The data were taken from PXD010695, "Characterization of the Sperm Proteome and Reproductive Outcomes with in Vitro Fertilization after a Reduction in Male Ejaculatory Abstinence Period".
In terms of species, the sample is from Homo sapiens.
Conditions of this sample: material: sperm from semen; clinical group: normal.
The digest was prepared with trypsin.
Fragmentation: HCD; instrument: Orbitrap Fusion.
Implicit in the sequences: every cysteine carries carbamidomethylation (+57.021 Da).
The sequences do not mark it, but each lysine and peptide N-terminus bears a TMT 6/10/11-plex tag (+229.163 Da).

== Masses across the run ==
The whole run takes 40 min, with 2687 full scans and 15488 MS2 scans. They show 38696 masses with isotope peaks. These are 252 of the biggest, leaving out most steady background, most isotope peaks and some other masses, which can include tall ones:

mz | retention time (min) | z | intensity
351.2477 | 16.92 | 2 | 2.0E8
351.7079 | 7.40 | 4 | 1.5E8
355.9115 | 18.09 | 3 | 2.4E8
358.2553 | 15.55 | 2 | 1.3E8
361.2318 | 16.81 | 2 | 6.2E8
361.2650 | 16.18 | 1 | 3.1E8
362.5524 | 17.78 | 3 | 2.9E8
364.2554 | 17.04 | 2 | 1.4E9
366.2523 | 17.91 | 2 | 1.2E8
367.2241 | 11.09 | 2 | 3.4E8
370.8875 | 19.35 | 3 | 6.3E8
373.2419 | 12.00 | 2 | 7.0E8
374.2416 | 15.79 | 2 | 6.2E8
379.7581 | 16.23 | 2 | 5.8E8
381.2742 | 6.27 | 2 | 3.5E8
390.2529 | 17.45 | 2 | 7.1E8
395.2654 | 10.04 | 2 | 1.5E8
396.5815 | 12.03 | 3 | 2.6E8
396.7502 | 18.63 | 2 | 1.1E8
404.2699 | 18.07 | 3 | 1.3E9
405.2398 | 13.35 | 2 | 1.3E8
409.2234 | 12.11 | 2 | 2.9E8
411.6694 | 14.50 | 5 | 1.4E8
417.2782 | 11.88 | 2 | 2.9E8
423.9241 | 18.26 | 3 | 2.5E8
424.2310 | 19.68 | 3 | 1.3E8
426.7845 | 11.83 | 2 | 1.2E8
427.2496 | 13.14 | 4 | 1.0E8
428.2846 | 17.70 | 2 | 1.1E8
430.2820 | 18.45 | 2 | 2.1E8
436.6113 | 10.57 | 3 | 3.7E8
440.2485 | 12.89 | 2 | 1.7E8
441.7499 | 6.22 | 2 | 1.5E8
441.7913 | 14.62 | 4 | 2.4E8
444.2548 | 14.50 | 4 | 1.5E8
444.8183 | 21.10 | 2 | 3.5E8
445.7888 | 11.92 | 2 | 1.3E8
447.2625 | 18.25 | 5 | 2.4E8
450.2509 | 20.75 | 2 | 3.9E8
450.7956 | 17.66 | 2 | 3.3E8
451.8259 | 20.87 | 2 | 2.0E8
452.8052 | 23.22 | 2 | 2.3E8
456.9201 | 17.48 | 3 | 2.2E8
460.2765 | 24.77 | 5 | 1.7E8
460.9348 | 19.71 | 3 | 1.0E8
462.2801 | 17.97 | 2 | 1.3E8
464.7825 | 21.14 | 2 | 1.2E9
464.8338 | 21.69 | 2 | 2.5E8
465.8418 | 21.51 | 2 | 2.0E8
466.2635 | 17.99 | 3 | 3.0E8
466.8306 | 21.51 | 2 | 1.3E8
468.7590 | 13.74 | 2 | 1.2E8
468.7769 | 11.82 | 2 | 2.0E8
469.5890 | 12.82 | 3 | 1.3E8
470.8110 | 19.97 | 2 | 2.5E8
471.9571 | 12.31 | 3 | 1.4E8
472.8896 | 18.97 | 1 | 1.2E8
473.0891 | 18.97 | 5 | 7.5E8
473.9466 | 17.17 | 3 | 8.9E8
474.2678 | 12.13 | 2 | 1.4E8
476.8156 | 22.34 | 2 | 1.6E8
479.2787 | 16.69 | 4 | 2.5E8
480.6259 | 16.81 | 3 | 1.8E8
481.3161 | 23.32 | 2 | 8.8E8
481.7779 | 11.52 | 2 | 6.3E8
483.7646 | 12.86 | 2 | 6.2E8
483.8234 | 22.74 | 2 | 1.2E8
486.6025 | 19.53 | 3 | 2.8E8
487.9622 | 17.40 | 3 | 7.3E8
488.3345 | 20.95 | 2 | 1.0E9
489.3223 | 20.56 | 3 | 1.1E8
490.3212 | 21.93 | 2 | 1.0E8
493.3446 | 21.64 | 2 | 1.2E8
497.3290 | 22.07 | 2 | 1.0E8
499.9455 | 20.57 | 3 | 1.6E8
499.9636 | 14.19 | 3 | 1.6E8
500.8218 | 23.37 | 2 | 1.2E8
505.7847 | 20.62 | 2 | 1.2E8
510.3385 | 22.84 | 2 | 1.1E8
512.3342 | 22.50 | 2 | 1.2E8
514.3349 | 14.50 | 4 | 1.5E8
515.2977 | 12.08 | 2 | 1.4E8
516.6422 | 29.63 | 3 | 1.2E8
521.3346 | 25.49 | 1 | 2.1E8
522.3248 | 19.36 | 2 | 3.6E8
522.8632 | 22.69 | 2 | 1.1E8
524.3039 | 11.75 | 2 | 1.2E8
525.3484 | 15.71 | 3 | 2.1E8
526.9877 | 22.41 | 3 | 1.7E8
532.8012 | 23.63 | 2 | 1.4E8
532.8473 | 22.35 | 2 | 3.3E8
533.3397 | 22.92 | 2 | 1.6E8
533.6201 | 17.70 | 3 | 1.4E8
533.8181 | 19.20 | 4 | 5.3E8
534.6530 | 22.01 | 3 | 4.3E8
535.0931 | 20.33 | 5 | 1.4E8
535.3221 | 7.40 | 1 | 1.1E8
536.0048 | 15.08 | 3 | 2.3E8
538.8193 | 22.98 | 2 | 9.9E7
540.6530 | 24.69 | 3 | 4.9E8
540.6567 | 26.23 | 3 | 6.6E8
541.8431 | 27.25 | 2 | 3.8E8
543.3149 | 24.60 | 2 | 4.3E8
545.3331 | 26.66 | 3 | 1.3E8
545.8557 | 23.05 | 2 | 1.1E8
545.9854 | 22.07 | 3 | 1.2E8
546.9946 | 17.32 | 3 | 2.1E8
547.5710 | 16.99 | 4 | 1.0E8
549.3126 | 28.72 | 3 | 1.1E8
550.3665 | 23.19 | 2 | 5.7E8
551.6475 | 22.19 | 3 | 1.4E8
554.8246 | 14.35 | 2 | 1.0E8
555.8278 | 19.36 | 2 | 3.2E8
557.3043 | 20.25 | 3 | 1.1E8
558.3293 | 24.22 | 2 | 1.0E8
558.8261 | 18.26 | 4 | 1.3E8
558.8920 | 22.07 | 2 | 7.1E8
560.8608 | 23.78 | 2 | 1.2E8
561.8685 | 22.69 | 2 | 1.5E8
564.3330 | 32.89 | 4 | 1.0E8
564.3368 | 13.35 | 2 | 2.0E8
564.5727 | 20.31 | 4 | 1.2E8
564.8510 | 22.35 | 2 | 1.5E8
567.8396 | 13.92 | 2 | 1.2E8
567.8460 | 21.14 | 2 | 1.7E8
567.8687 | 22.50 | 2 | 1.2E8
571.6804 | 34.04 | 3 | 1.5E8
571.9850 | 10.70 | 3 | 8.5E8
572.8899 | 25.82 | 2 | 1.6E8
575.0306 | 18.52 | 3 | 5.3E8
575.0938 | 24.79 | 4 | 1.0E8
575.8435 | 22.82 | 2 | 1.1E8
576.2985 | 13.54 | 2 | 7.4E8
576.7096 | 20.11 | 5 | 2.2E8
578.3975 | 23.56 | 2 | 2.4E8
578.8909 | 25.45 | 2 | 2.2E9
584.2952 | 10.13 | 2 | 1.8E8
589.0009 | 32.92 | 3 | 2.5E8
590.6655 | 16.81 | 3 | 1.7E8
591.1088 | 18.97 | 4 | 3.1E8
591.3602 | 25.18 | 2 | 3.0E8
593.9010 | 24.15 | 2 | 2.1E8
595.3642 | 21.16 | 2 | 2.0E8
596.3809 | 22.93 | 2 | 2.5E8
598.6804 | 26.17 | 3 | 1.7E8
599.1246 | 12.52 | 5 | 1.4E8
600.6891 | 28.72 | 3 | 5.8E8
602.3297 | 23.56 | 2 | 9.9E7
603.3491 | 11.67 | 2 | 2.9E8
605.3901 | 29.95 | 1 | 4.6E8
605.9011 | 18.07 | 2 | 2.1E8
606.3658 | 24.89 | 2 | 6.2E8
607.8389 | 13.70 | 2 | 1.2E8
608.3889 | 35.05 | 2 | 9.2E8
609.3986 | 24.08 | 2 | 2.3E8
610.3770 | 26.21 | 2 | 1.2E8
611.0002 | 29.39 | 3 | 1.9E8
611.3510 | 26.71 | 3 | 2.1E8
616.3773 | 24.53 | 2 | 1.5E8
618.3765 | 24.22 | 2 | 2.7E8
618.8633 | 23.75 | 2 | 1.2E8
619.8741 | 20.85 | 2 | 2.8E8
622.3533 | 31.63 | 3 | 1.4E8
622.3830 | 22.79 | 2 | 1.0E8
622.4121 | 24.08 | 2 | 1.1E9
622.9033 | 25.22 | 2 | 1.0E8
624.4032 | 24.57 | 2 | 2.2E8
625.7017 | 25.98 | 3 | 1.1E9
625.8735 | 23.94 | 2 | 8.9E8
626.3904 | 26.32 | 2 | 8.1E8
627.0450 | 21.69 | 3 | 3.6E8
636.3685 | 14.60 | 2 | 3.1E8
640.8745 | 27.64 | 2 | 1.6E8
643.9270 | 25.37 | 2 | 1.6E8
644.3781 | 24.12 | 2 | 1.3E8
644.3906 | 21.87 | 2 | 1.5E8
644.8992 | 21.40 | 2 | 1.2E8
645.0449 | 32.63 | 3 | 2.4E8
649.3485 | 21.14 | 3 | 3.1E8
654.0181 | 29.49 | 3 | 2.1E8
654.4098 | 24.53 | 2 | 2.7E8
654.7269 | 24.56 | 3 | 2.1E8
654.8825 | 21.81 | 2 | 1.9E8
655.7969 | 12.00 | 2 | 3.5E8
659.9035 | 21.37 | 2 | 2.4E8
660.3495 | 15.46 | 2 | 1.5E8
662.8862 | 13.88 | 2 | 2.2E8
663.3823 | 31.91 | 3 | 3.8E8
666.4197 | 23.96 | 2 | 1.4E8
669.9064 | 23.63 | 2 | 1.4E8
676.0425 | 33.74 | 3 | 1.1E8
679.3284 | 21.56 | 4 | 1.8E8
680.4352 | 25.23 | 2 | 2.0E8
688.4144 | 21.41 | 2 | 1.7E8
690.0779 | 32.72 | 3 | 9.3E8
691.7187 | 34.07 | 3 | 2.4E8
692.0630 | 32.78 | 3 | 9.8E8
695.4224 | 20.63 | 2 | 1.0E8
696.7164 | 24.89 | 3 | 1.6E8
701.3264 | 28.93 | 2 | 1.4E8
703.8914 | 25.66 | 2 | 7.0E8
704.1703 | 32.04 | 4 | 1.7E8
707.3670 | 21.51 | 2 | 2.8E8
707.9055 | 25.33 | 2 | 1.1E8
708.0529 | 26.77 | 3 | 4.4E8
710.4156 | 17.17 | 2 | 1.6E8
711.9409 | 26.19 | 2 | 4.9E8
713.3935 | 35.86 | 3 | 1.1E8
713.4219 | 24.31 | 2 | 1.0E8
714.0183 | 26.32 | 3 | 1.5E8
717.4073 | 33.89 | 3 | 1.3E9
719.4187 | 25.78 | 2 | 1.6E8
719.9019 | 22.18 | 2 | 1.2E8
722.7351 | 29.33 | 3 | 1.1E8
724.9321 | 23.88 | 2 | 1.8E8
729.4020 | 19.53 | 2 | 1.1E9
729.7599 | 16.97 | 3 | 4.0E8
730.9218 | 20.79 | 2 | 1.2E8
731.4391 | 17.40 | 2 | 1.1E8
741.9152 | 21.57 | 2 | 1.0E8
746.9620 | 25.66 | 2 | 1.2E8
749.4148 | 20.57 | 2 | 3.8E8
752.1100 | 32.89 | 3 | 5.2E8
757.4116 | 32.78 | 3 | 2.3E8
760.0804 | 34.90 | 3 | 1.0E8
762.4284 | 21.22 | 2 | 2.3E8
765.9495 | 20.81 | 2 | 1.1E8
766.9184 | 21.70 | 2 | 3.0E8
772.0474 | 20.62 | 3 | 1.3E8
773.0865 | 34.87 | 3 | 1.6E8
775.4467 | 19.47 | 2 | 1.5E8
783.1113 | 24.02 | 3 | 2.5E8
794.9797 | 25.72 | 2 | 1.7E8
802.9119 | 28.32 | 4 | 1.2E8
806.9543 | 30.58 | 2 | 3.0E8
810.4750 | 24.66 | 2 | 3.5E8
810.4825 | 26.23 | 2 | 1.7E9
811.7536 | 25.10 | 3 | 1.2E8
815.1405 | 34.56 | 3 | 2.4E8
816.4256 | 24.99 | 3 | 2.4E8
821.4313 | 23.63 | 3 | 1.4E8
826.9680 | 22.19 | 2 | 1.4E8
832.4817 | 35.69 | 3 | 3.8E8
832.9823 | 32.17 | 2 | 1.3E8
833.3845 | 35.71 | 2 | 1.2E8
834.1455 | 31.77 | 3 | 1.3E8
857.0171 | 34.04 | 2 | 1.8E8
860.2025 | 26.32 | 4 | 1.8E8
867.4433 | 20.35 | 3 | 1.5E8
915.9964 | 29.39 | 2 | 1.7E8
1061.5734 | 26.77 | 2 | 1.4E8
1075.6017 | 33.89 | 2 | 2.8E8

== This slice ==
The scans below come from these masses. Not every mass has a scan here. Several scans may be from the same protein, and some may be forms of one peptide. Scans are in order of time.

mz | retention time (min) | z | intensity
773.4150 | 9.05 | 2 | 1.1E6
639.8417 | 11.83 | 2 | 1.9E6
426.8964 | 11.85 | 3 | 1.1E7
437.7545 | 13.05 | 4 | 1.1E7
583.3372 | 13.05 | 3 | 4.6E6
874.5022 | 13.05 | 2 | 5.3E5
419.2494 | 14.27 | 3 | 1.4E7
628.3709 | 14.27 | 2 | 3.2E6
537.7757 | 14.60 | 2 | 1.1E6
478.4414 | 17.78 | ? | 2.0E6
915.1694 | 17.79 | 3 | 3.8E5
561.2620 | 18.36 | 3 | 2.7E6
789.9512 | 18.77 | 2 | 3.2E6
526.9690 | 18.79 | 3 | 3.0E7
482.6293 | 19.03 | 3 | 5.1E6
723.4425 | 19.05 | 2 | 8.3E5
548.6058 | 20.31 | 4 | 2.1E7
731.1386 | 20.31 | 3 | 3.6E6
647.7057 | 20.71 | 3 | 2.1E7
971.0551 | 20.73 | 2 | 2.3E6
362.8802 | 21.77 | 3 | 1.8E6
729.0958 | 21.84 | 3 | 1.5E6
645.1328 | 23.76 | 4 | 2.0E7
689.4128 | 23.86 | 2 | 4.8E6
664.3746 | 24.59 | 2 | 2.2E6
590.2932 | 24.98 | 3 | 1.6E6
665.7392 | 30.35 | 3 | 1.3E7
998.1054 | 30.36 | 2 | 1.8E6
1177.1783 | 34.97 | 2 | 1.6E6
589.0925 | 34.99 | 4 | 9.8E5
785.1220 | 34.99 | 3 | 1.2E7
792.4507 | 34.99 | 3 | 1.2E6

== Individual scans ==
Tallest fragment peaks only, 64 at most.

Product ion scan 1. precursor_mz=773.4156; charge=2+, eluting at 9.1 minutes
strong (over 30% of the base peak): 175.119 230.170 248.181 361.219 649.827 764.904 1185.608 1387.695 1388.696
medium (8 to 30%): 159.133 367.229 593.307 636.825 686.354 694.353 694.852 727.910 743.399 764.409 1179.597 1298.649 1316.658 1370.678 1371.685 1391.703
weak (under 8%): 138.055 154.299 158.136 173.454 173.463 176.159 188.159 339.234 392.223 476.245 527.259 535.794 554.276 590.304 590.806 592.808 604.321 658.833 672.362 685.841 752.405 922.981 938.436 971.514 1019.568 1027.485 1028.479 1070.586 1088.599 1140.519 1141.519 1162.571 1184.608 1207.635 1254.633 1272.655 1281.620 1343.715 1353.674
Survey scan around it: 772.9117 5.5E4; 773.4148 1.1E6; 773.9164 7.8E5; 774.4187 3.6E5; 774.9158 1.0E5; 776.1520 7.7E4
Labelled peaks: nothing assigned
Proposed peptide: no confident match

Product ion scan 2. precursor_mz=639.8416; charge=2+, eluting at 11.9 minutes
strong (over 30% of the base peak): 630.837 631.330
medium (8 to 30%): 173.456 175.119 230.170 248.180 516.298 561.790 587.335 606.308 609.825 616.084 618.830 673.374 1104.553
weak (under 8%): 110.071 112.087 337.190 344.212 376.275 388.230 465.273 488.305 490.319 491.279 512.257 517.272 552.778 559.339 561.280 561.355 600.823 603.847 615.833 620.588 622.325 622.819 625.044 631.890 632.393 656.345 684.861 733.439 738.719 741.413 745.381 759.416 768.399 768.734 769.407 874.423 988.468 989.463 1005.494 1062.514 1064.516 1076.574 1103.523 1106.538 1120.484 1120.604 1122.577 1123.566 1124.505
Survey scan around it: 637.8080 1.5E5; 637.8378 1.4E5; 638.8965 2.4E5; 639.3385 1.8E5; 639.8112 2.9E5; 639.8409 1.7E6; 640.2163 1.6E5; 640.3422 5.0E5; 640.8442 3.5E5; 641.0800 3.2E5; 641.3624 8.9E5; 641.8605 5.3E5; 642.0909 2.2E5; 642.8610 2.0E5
Labelled peaks:
175.119  y1
388.230  y3
517.272  y4
673.374  y5
337.190  y5 2+
344.212  b1
491.279  b2
606.308  b3
1005.494  b6
1104.553  b7
656.345  y5-NH3
745.381  b4-NH3
874.423  b5-NH3
988.468  b6-NH3
630.837  p-H2O 2+
631.330  p-NH3 2+
112.087  imm R-NH3
230.170  intact tag
989.463  b6-NH3 iso1
Proposed peptide: NFDRENVR (99%)
Source protein: Eukaryotic translation initiation factor 5B (EIF5B, O60841)

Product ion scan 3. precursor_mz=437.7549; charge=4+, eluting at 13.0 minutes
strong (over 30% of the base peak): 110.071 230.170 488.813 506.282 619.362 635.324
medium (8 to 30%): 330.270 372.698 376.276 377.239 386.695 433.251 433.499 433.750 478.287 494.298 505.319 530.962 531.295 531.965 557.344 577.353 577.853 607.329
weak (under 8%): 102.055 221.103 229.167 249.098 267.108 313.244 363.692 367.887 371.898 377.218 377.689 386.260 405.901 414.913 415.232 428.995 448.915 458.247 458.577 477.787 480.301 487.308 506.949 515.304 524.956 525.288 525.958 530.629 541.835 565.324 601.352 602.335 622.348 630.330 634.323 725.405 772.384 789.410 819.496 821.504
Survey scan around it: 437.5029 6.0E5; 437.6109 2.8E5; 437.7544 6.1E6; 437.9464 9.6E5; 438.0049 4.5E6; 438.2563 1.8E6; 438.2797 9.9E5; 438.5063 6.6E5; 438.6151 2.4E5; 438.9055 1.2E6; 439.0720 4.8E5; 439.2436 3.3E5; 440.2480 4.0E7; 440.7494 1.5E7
Labelled peaks:
376.276  y1
505.319  y2
619.362  y3
488.813  y4 2+
557.344  y5 2+
371.898  y5 3+
414.913  y6 3+
377.239  b1
506.282  b2
635.324  b3
772.384  b4
386.695  b4 2+
565.324  b5 2+
377.218  b5 3+
622.348  b6 2+
415.232  b6 3+
458.247  b7 3+
487.308  y2-H2O
601.352  y3-H2O
602.335  y3-NH3
480.301  y4-NH3 2+
377.689  b4-H2O 2+
478.287  a2
607.329  a3
433.251  p-H2O 4+
433.499  p-NH3 4+
249.098  int. EH-H2O
267.108  int. EH
102.055  imm E
110.071  imm H
230.170  intact tag
433.750  p-NH3 4+ iso1
458.577  b7 3+ iso1
Proposed peptide: FEEHKNEK (99%)
Source protein: NADH dehydrogenase [ubiquinone] 1 beta subcomplex subunit 9 (NDUFB9, Q9Y6M9)

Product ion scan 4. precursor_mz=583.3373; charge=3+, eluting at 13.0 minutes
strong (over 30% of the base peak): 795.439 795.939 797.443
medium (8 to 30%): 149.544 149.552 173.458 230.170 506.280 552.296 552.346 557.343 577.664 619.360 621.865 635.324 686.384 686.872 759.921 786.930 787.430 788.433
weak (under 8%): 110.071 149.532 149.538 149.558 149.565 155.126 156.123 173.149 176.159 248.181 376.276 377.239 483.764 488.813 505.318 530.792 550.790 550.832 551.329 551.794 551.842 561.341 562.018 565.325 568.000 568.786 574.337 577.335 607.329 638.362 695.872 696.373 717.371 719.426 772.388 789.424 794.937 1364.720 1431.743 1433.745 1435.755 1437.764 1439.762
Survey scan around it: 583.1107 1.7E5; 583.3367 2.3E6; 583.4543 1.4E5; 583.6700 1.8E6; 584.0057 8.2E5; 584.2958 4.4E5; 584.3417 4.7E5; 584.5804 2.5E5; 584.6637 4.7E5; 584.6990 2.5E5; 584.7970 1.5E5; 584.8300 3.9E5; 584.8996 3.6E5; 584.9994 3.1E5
The same neutral mass as scan 3, at another charge and at about the same time. Recurring here: scan 3's b3, b4, b5 2+, y1, y2, y3, y4 2+ and y5 2+.
Labelled peaks:
376.276  y1
505.318  y2
619.360  y3
488.813  y4 2+
557.343  y5 2+
621.865  y6 2+
686.384  y7 2+
377.239  b1
506.280  b2
635.324  b3
772.388  b4
565.325  b5 2+
686.872  b7 2+
607.329  a3
577.335  p-H2O 3+
577.664  p-NH3 3+
110.071  imm H
230.170  intact tag
Proposed peptide: FEEHKNEK (99%)
Source protein: NADH dehydrogenase [ubiquinone] 1 beta subcomplex subunit 9 (NDUFB9, Q9Y6M9)

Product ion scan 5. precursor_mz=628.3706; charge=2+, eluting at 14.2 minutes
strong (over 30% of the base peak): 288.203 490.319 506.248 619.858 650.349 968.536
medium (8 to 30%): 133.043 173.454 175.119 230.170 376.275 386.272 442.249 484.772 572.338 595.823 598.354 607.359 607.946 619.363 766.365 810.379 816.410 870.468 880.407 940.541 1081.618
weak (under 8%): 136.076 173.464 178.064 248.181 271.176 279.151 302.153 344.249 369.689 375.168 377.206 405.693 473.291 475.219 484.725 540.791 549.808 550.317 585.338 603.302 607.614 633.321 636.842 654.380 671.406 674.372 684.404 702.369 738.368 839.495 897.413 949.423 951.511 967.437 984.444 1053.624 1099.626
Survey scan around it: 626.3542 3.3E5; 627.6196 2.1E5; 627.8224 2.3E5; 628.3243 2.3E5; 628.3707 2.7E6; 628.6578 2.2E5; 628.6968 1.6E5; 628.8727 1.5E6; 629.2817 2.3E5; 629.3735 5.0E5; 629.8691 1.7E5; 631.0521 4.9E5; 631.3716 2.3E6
Labelled peaks:
175.119  y1
288.203  y2
585.338  y5
684.404  y6
870.468  y8
386.272  b1
572.338  b3
671.406  b4
839.495  b6
968.536  b7
484.772  b7 2+
1081.618  b8
271.176  y2-NH3
654.380  b4-NH3
951.511  b7-NH3
940.541  a7
1053.624  a8
619.363  p-H2O 2+
619.858  p-NH3 2+
230.170  intact tag
Proposed peptide: RGEVPAELR (99%)
Source protein: NSFL1 cofactor p47 (NSFL1C, Q9UNZ2)

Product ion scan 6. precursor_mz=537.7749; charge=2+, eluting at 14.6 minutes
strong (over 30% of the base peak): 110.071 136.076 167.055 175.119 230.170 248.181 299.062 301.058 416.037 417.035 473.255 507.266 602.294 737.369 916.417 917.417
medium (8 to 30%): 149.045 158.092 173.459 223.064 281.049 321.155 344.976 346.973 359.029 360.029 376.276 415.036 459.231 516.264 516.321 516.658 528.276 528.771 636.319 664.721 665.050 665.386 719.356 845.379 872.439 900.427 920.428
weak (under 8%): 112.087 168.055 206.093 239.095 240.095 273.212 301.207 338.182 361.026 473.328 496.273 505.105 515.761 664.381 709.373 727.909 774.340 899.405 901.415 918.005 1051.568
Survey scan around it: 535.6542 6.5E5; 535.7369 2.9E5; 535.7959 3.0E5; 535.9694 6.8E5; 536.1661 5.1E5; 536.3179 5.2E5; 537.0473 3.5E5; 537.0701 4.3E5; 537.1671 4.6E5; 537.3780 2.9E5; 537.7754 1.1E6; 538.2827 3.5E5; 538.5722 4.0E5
Labelled peaks:
175.119  y1
338.182  y2
602.294  y4
774.340  y6
301.207  b1
473.255  b3
636.319  b4
737.369  b5
900.427  b6
158.092  y1-NH3
321.155  y2-NH3
719.356  b5-H2O
273.212  a1
709.373  a5
872.439  a6
528.771  p-H2O 2+
112.087  imm R-NH3
136.076  imm Y
230.170  intact tag
Proposed peptide: AGDYTYR (98%)
Source protein: Zinc finger CCCH domain-containing protein 7B (ZC3H7B, Q9UGR2)

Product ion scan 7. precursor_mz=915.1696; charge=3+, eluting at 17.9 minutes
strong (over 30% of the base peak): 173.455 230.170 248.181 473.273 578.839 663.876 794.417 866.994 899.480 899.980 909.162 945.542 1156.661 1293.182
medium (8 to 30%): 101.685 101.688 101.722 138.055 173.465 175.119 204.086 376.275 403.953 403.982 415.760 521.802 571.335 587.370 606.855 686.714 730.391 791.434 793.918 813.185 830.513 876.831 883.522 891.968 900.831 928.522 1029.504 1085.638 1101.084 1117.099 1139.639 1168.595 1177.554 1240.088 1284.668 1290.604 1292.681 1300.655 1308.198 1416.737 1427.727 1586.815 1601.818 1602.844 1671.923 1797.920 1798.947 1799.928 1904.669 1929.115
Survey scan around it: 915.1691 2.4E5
Labelled peaks:
175.119  y1
1156.661  y8
578.839  y8 2+
1416.737  y10
1601.818  y12
1797.920  y14
899.480  y14 2+
830.513  b3
415.760  b3 2+
945.542  b4
473.273  b4 2+
521.802  b5 2+
571.335  b6 2+
606.855  b7 2+
663.876  b8 2+
1586.815  b10
793.918  b10 2+
891.968  b12 2+
1284.668  b17 2+
1139.639  y8-NH3
928.522  b4-NH3
909.162  p-NH3 3+
230.170  intact tag
794.417  b10 2+ iso1
899.980  y14 2+ iso1
Proposed peptide: QKDDPVANMEPVQGENKR isolated at M+1 (99%)
Source protein: Dynein axonemal assembly factor 10 (DNAAF10, Q96MX6)

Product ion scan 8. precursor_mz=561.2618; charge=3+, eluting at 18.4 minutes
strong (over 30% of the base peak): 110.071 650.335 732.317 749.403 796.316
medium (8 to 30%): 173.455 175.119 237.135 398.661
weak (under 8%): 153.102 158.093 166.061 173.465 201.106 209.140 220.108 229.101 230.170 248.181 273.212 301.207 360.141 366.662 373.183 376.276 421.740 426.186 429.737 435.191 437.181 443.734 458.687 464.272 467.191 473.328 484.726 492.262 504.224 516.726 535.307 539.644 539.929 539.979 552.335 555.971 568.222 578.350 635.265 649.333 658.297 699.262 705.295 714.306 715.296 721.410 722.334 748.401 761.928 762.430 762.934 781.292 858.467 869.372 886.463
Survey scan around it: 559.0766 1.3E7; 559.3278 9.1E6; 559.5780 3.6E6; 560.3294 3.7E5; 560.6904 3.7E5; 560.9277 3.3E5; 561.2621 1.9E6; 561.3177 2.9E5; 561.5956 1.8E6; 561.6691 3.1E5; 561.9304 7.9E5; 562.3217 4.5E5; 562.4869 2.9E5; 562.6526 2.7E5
Labelled peaks:
175.119  y1
437.181  y3
568.222  y4
699.262  y5
796.316  y6
398.661  y6 2+
467.191  y7 2+
516.726  y8 2+
301.207  b1
464.272  b2
535.307  b3
650.335  b4
749.403  b5
886.463  b6
443.734  b6 2+
492.262  b7 2+
158.093  y1-NH3
373.183  y3-CH4SO
504.224  y4-CH4SO
635.265  y5-CH4SO
732.317  y6-CH4SO
366.662  y6-CH4SO 2+
869.372  y7-CH4SO
435.191  y7-CH4SO 2+
484.726  y8-CH4SO 2+
273.212  a1
721.410  a5
858.467  a6
539.929  p-CH4SO 3+
201.106  int. PM-CO
209.140  int. VH-CO
229.101  int. PM
237.135  int. VH
360.141  int. PMM
110.071  imm H
230.170  intact tag
Proposed peptide: AYADVHPMMM[Oxidation]DR (95%)
Source protein: Carboxypeptidase Z (CPZ, Q66K79)

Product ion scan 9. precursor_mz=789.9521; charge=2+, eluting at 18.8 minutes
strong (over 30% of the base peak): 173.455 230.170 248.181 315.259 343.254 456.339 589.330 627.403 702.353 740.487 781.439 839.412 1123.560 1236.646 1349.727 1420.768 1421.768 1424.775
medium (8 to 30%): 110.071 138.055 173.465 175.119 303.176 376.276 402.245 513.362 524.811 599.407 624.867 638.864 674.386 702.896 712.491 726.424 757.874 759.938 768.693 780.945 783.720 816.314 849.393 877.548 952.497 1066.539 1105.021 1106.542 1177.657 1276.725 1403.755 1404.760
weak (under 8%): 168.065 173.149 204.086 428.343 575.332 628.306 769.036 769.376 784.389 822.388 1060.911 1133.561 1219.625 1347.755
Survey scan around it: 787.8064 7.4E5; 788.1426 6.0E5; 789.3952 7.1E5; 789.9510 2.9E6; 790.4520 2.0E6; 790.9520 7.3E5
Labelled peaks:
175.119  y1
303.176  y3
402.245  y4
702.353  y7
839.412  y8
952.497  y9
1066.539  y10
1123.560  y11
1236.646  y12
343.254  b1
456.339  b2
513.362  b3
627.403  b4
740.487  b5
877.548  b6
524.811  b8 2+
1177.657  b9
589.330  b9 2+
1276.725  b10
638.864  b10 2+
1347.755  b11
674.386  b11 2+
702.896  b12 2+
628.306  y6-NH3
822.388  y8-NH3
1106.542  y11-NH3
1219.625  y12-NH3
315.259  a1
428.343  a2
599.407  a4
712.491  a5
780.945  p-H2O 2+
781.439  p-NH3 2+
110.071  imm H
230.170  intact tag
Proposed peptide: LIGNIHGNEVAGR (99%)
Source protein: Carboxypeptidase Z (CPZ, Q66K79)

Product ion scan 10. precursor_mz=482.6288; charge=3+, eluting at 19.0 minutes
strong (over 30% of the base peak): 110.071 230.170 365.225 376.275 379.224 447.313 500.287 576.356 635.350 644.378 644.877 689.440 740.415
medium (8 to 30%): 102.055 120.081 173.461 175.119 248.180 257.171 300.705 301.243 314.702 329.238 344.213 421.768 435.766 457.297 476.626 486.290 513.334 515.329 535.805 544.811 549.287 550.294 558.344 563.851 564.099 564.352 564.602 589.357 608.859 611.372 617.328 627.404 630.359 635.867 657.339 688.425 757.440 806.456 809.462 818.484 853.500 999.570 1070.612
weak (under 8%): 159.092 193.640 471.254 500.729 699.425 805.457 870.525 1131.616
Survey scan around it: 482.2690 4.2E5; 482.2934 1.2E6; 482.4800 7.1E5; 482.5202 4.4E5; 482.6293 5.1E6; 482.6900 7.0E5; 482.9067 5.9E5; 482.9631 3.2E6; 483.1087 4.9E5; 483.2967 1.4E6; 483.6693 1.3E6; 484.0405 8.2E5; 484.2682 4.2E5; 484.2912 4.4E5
Labelled peaks:
376.275  y1
447.313  y2
576.356  y3
689.440  y4
818.484  y5
193.640  b1 2+
314.702  b3 2+
757.440  b4
379.224  b4 2+
870.525  b5
435.766  b5 2+
999.570  b6
500.287  b6 2+
1070.612  b7
535.805  b7 2+
558.344  y3-H2O
611.372  b3-NH3
740.415  b4-NH3
853.500  b5-NH3
476.626  p-H2O 3+
102.055  imm E
230.170  intact tag
Proposed peptide: RLEELEAK (99%)
Source protein: Eukaryotic translation initiation factor 5B (EIF5B, O60841)

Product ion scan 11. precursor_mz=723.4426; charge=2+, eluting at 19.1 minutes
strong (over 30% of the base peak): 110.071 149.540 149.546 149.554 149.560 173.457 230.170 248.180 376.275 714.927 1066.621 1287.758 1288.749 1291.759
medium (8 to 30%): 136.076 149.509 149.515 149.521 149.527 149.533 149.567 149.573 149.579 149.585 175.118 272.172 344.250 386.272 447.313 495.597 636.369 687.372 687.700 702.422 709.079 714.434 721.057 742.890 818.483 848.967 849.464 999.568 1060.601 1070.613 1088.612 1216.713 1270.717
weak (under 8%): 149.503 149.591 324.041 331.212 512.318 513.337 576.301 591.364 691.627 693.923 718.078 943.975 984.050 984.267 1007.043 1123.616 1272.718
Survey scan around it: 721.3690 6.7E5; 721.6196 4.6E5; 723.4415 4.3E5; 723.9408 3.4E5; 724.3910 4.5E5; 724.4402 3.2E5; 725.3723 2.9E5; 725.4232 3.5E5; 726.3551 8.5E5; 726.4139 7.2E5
The same neutral mass as scan 10, at another charge and at about the same time. Shared peaks include that scan's b6, b7, y1, y2 and y5.
Labelled peaks:
376.275  y1
447.313  y2
818.483  y5
1060.601  y7
386.272  b1
999.568  b6
1070.613  b7
714.434  p-H2O 2+
714.927  p-NH3 2+
230.170  intact tag
Proposed peptide: RLEELEAK (80%) or RRAAWEAK (10%)
More than one peptide fits the precursor and some of the fragments.
Source protein: Eukaryotic translation initiation factor 5B (EIF5B, O60841), if the peptide is right

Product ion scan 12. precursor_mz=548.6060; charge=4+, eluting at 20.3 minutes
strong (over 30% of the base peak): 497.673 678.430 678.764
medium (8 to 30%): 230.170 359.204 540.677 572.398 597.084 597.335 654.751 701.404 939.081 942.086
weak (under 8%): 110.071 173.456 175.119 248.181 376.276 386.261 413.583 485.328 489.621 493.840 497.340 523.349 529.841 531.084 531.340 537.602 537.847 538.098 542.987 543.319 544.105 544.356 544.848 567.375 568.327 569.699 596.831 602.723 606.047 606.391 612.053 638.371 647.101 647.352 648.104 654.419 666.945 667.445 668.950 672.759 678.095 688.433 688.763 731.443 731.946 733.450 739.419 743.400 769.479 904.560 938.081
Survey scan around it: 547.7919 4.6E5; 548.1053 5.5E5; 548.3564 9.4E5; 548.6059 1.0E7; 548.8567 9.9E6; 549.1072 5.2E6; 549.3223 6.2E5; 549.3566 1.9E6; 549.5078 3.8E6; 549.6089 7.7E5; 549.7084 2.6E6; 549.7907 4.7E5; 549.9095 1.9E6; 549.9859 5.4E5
Labelled peaks:
376.276  y1
572.398  y3
493.840  y5 2+
567.375  y6 2+
497.673  y7 3+
569.699  y9 3+
602.723  y10 3+
386.261  b2
485.328  b3
701.404  b5
529.841  b6 2+
540.677  b9 3+
606.047  b11 3+
544.105  p-H2O 4+
544.356  p-NH3 4+
230.170  intact tag
Proposed peptide: GVVTDKFGKPVK (99%)
Source protein: Carboxypeptidase Z (CPZ, Q66K79)

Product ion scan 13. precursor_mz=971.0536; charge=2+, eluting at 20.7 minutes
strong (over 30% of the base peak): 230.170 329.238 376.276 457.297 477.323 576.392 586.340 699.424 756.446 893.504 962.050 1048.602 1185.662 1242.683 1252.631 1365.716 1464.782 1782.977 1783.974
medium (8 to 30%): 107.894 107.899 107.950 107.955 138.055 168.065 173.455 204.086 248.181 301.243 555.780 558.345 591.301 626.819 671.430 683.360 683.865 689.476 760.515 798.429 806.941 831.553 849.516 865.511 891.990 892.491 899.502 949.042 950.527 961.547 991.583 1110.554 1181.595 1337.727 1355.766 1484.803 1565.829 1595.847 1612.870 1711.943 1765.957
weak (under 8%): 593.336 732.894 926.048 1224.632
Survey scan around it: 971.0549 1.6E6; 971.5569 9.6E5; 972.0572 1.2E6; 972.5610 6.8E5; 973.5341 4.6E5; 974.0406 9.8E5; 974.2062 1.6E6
Labelled peaks:
376.276  y1
477.323  y2
576.392  y3
689.476  y4
760.515  y5
831.553  y6
991.583  y7
1048.602  y8
1185.662  y9
593.336  y9 2+
1242.683  y10
1355.766  y11
1484.803  y12
1612.870  y13
806.941  y13 2+
329.238  b1
457.297  b2
586.340  b3
699.424  b4
756.446  b5
893.504  b6
950.527  b7
1110.554  b8
555.780  b8 2+
1181.595  b9
591.301  b9 2+
1252.631  b10
626.819  b10 2+
1365.716  b11
683.360  b11 2+
1464.782  b12
732.894  b12 2+
1565.829  b13
1595.847  y13-NH3
798.429  y13-NH3 2+
301.243  a1
558.345  a3
671.430  a4
865.511  a6
1224.632  a10
1337.727  a11
962.050  p-H2O 2+
230.170  intact tag
683.865  b11 2+ iso1
Proposed peptide: VQELGHGCAALVTK (99%)
Source protein: Talin-1 (TLN1, Q9Y490)

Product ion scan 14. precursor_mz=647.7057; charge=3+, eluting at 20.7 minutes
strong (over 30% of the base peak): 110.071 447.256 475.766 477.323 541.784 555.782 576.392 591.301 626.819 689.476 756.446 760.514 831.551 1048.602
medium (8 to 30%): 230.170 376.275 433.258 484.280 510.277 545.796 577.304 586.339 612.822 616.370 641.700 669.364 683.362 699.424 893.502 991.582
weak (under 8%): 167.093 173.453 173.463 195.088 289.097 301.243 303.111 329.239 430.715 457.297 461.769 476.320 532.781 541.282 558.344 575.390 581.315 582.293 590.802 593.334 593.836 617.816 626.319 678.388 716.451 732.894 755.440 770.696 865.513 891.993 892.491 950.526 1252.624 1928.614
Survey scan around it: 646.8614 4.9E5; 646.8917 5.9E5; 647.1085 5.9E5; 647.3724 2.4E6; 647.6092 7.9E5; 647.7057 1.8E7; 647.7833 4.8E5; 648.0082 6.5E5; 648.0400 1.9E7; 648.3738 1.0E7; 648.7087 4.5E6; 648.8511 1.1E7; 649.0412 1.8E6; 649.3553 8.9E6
Same neutral mass as scan 13, in a different charge state and at about the same time. Shared peaks include scan 13's y2, y3, y4, y5, y6, y7, y8 and y9 2+.
Labelled peaks:
376.275  y1
477.323  y2
576.392  y3
689.476  y4
760.514  y5
831.551  y6
991.582  y7
1048.602  y8
593.334  y9 2+
678.388  y11 2+
329.239  b1
457.297  b2
586.339  b3
699.424  b4
756.446  b5
893.502  b6
447.256  b6 2+
950.526  b7
475.766  b7 2+
555.782  b8 2+
591.301  b9 2+
1252.624  b10
626.819  b10 2+
683.362  b11 2+
732.894  b12 2+
582.293  b9-H2O 2+
617.816  b10-H2O 2+
301.243  a1
558.344  a3
865.513  a6
641.700  p-H2O 3+
167.093  int. GH-CO
195.088  int. GH
289.097  int. GCA
303.111  int. CAA
110.071  imm H
230.170  intact tag
593.836  y9 2+ iso1
Proposed peptide: VQELGHGCAALVTK (99%)
Source protein: Talin-1 (TLN1, Q9Y490)

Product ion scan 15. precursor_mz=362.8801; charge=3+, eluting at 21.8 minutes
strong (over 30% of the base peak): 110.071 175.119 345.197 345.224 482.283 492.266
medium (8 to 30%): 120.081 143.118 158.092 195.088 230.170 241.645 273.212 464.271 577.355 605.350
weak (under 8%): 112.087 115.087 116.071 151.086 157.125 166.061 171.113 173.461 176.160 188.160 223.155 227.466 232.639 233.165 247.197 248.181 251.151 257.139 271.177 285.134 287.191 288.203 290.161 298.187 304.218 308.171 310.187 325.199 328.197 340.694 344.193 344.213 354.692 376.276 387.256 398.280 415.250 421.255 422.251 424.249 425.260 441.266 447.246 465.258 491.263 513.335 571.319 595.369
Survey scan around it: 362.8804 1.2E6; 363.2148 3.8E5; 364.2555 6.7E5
Labelled peaks:
175.119  y1
288.203  y2
345.224  y3
482.283  y4
241.645  y4 2+
595.369  y5
298.187  y5 2+
345.197  b1
492.266  b2
605.350  b3
158.092  y1-NH3
271.177  y2-NH3
328.197  y3-NH3
465.258  y4-NH3
464.271  a2
577.355  a3
143.118  int. GL-CO
171.113  int. GL
195.088  int. HG
223.155  int. IH-CO
251.151  int. IH
308.171  int. IHG
421.255  int. IHGL
110.071  imm H
112.087  imm R-NH3
120.081  imm F
230.170  intact tag
Proposed peptide: N[Deamidated]FIHGLR (99%)
Source protein: Carboxypeptidase Z (CPZ, Q66K79)

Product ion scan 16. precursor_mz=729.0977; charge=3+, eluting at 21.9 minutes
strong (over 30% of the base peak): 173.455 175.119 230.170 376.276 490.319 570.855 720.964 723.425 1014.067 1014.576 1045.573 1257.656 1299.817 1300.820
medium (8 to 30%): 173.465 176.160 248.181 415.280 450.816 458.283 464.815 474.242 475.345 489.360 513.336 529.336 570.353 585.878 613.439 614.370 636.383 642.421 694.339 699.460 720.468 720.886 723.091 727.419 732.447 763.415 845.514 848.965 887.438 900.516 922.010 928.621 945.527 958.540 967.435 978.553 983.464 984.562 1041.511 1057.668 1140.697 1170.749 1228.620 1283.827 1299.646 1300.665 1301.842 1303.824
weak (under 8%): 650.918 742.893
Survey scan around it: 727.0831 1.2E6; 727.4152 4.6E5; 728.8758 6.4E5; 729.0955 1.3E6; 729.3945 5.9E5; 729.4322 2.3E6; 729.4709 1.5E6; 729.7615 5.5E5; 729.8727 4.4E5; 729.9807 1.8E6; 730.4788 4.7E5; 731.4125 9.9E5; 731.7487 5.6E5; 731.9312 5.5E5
Labelled peaks:
376.276  y1
489.360  y2
732.447  y4
958.540  y6
1045.573  y7
1257.656  y9
922.010  y12 2+
415.280  b3 2+
928.621  b4
464.815  b4 2+
513.336  b5 2+
1140.697  b6
570.855  b6 2+
614.370  b7 2+
727.419  b9 2+
848.965  b11 2+
723.091  p-H2O 3+
723.425  p-NH3 3+
230.170  intact tag
Proposed peptide: LEKVPDSPENELK (99%)
Source protein: InaD-like protein (PATJ, Q8NI35)
Apparently also in the isolation window: KEEVLILR/2 at m/z 729.48, with y1 175.119, y5 613.439, b3 845.514, b5 1057.668, b6 1170.749, b7 1283.827

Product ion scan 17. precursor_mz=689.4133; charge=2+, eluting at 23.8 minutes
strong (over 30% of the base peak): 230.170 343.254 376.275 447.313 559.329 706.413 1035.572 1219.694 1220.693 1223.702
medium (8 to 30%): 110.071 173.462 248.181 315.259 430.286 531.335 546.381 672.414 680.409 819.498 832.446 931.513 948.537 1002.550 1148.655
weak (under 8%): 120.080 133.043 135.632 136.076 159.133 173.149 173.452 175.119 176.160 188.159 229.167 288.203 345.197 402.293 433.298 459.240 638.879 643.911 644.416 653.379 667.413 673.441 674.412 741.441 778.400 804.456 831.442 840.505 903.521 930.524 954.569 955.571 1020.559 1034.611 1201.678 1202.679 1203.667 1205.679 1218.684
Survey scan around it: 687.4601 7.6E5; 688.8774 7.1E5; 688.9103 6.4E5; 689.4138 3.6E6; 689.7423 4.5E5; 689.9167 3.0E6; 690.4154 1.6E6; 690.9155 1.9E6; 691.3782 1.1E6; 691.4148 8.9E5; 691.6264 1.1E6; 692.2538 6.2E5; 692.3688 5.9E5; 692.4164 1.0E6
Labelled peaks:
376.275  y1
447.313  y2
546.381  y3
706.413  y4
819.498  y5
948.537  y6
1035.572  y7
343.254  b1
430.286  b2
559.329  b3
672.414  b4
832.446  b5
931.513  b6
1002.550  b7
345.197  y4-NH3 2+
930.524  y6-H2O
315.259  a1
402.293  a2
531.335  a3
644.416  a4
903.521  a6
680.409  p-H2O 2+
133.043  imm C(cam)
230.170  intact tag
Proposed peptide: LSEICVAK (99%)
Source protein: E3 ubiquitin-protein ligase listerin (LTN1, O94822)

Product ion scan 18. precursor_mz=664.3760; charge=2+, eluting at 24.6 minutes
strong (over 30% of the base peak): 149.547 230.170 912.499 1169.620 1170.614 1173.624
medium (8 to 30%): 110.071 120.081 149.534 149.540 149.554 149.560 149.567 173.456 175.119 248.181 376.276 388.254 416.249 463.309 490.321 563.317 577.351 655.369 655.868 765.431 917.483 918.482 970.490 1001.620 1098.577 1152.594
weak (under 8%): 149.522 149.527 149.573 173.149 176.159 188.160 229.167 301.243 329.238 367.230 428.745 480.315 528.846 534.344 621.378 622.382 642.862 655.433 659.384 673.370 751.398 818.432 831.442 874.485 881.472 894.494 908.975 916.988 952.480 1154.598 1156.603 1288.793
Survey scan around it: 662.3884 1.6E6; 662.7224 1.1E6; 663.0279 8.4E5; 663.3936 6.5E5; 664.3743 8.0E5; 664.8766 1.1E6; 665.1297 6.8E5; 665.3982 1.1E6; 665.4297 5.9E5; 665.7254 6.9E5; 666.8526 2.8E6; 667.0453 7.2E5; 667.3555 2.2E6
Labelled peaks:
376.276  y1
490.321  y2
577.351  y3
765.431  y5
912.499  y6
416.249  b1
563.317  b2
751.398  b4
952.480  b6
894.494  y6-H2O
388.254  a1
655.369  p-H2O 2+
120.081  imm F
230.170  intact tag
655.868  p-H2O 2+ iso1
Proposed peptide: WFTSSNK (99%)
Source protein: E3 ubiquitin-protein ligase listerin (LTN1, O94822)

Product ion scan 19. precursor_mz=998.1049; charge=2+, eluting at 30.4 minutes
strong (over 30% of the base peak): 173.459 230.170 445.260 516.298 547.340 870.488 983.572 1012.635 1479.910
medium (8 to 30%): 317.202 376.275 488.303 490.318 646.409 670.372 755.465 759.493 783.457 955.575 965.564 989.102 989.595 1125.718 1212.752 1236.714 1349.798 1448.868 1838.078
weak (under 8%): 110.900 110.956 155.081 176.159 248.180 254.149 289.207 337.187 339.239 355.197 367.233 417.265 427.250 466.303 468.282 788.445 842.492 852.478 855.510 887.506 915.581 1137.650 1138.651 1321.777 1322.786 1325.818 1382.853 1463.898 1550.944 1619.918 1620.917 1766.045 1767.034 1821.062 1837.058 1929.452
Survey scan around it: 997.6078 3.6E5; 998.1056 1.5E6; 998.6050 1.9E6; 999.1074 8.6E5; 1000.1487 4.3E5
Labelled peaks:
376.275  y1
490.318  y2
547.340  y3
646.409  y4
759.493  y5
915.581  y7
1012.635  y8
1125.718  y9
1212.752  y10
1382.853  y12
1479.910  y13
1550.944  y14
317.202  b1
445.260  b2
516.298  b3
670.372  b5
783.457  b6
870.488  b7
983.572  b8
1137.650  b10
1236.714  b11
1349.798  b12
1448.868  b13
1619.918  b15
427.250  b2-H2O
852.478  b7-H2O
965.564  b8-H2O
289.207  a1
417.265  a2
488.303  a3
755.465  a6
842.492  a7
955.575  a8
989.102  p-H2O 2+
989.595  p-NH3 2+
155.081  int. PG
254.149  int. PGV
355.197  int. PGIS
367.233  int. LPGV
466.303  int. PGVLV
468.282  int. PGISL
230.170  intact tag
1138.651  b10 iso1
1620.917  b15 iso1
Proposed peptide: SQAPGISLPGVLVGNK (99%)
Source protein: Intraflagellar transport protein 27 homolog (IFT27, Q9BW83)

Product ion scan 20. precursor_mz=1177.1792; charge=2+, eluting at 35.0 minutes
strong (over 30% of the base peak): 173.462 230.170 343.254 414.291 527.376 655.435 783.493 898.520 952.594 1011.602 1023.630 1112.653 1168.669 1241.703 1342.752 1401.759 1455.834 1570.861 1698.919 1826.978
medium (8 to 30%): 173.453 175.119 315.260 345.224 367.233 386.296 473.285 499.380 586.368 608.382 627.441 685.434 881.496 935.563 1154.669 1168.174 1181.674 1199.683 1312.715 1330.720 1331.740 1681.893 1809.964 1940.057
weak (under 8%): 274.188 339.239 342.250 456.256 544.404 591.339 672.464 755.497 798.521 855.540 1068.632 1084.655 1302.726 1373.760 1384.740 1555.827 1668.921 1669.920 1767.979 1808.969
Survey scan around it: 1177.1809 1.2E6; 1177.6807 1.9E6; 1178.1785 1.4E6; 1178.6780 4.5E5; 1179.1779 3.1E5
Labelled peaks:
175.119  y1
274.188  y2
345.224  y3
473.285  y4
586.368  y5
685.434  y6
798.521  y7
855.540  y8
952.594  y9
1023.630  y10
1154.669  y11
1241.703  y12
1342.752  y13
1455.834  y14
1570.861  y15
1698.919  y16
1826.978  y17
1940.057  y18
343.254  b1
414.291  b2
527.376  b3
655.435  b4
783.493  b5
898.520  b6
1011.602  b7
1112.653  b8
1199.683  b9
1330.720  b10
1401.759  b11
1555.827  b13
1668.921  b14
1767.979  b15
456.256  y4-NH3
935.563  y9-NH3
1681.893  y16-NH3
1808.969  y17-H2O
1809.964  y17-NH3
881.496  b6-NH3
1181.674  b9-H2O
1312.715  b10-H2O
1384.740  b11-NH3
315.260  a1
386.296  a2
499.380  a3
627.441  a4
755.497  a5
1084.655  a8
1302.726  a10
1373.760  a11
1168.174  p-H2O 2+
1168.669  p-NH3 2+
367.233  int. PGLV
230.170  intact tag
1669.920  b14 iso1
Proposed peptide: LALQQDLTSMAPGLVIQAVR (99%)
Source protein: Erlin-2 (ERLIN2, O94905)

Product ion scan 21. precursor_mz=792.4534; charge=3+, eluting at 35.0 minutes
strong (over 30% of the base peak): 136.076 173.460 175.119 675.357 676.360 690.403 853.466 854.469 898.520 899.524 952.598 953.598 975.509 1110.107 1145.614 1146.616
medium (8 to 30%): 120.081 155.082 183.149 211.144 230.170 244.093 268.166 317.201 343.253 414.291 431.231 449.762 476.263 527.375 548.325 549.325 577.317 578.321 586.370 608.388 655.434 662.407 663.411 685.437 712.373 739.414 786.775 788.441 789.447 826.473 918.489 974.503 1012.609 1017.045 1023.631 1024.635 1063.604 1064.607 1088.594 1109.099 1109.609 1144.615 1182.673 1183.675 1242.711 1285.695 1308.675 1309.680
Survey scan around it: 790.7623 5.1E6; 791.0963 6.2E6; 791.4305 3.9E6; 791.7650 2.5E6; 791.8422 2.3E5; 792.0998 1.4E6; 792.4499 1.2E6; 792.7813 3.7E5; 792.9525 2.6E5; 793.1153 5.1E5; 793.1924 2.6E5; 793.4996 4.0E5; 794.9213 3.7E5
Labelled peaks: nothing assigned
Proposed peptide: not identified

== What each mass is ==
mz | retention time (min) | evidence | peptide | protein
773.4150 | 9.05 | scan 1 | unlabelled | -
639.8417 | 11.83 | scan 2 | NFDRENVR | EIF5B
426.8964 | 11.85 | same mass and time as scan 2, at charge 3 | NFDRENVR | EIF5B
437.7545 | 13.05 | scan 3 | FEEHKNEK | NDUFB9
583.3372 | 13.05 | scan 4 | FEEHKNEK | NDUFB9
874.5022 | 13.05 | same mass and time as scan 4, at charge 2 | FEEHKNEK | NDUFB9
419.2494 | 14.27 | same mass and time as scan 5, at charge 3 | RGEVPAELR | NSFL1C
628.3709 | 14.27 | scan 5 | RGEVPAELR | NSFL1C
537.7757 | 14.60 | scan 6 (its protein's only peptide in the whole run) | AGDYTYR | ZC3H7B (rests on one peptide)
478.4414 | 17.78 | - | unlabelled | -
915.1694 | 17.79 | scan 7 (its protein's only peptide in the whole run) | QKDDPVANMEPVQGENKR isolated at M+1 | DNAAF10 (rests on one peptide)
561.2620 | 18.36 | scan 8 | AYADVHPMMM[Oxidation]DR | CPZ
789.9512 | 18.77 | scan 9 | LIGNIHGNEVAGR | CPZ
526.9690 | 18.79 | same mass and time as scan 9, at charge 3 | LIGNIHGNEVAGR | CPZ
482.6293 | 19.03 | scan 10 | RLEELEAK | EIF5B
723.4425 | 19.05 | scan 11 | RLEELEAK (uncertain) | EIF5B, if the peptide is right
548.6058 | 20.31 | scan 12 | GVVTDKFGKPVK | CPZ
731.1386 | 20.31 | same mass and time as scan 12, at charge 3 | GVVTDKFGKPVK | CPZ
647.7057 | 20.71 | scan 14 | VQELGHGCAALVTK | TLN1
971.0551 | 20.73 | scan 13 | VQELGHGCAALVTK | TLN1
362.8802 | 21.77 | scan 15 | N[Deamidated]FIHGLR | CPZ
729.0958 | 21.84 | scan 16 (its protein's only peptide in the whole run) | LEKVPDSPENELK | PATJ (rests on one peptide)
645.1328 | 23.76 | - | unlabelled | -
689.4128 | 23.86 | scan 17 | LSEICVAK | LTN1
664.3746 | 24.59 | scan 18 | WFTSSNK | LTN1
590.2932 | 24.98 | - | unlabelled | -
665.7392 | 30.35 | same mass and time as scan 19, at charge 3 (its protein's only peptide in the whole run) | SQAPGISLPGVLVGNK | IFT27 (rests on one peptide)
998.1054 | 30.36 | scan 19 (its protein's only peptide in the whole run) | SQAPGISLPGVLVGNK | IFT27 (rests on one peptide)
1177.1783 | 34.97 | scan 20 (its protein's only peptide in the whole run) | LALQQDLTSMAPGLVIQAVR | ERLIN2 (rests on one peptide)
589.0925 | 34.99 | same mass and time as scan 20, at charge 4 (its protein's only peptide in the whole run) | LALQQDLTSMAPGLVIQAVR | ERLIN2 (rests on one peptide)
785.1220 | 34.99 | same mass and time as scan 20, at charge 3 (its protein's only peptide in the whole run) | LALQQDLTSMAPGLVIQAVR | ERLIN2 (rests on one peptide)
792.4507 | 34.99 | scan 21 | unlabelled | -

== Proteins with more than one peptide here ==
- Scans 2 and 10: 2 peptides of Eukaryotic translation initiation factor 5B (EIF5B, O60841). These scans cover residues 368-375 and 687-694 of its 1220 residues. Scan 11 may belong here too.
- Scans 8, 9, 12 and 15: 4 peptides of Carboxypeptidase Z (CPZ, Q66K79). These scans cover residues 243-255, 417-428, 508-519 and 590-596 of its 652 residues.
- Scans 17 and 18: 2 peptides of E3 ubiquitin-protein ligase listerin (LTN1, O94822). These scans cover residues 494-501 and 1749-1755 of its 1766 residues.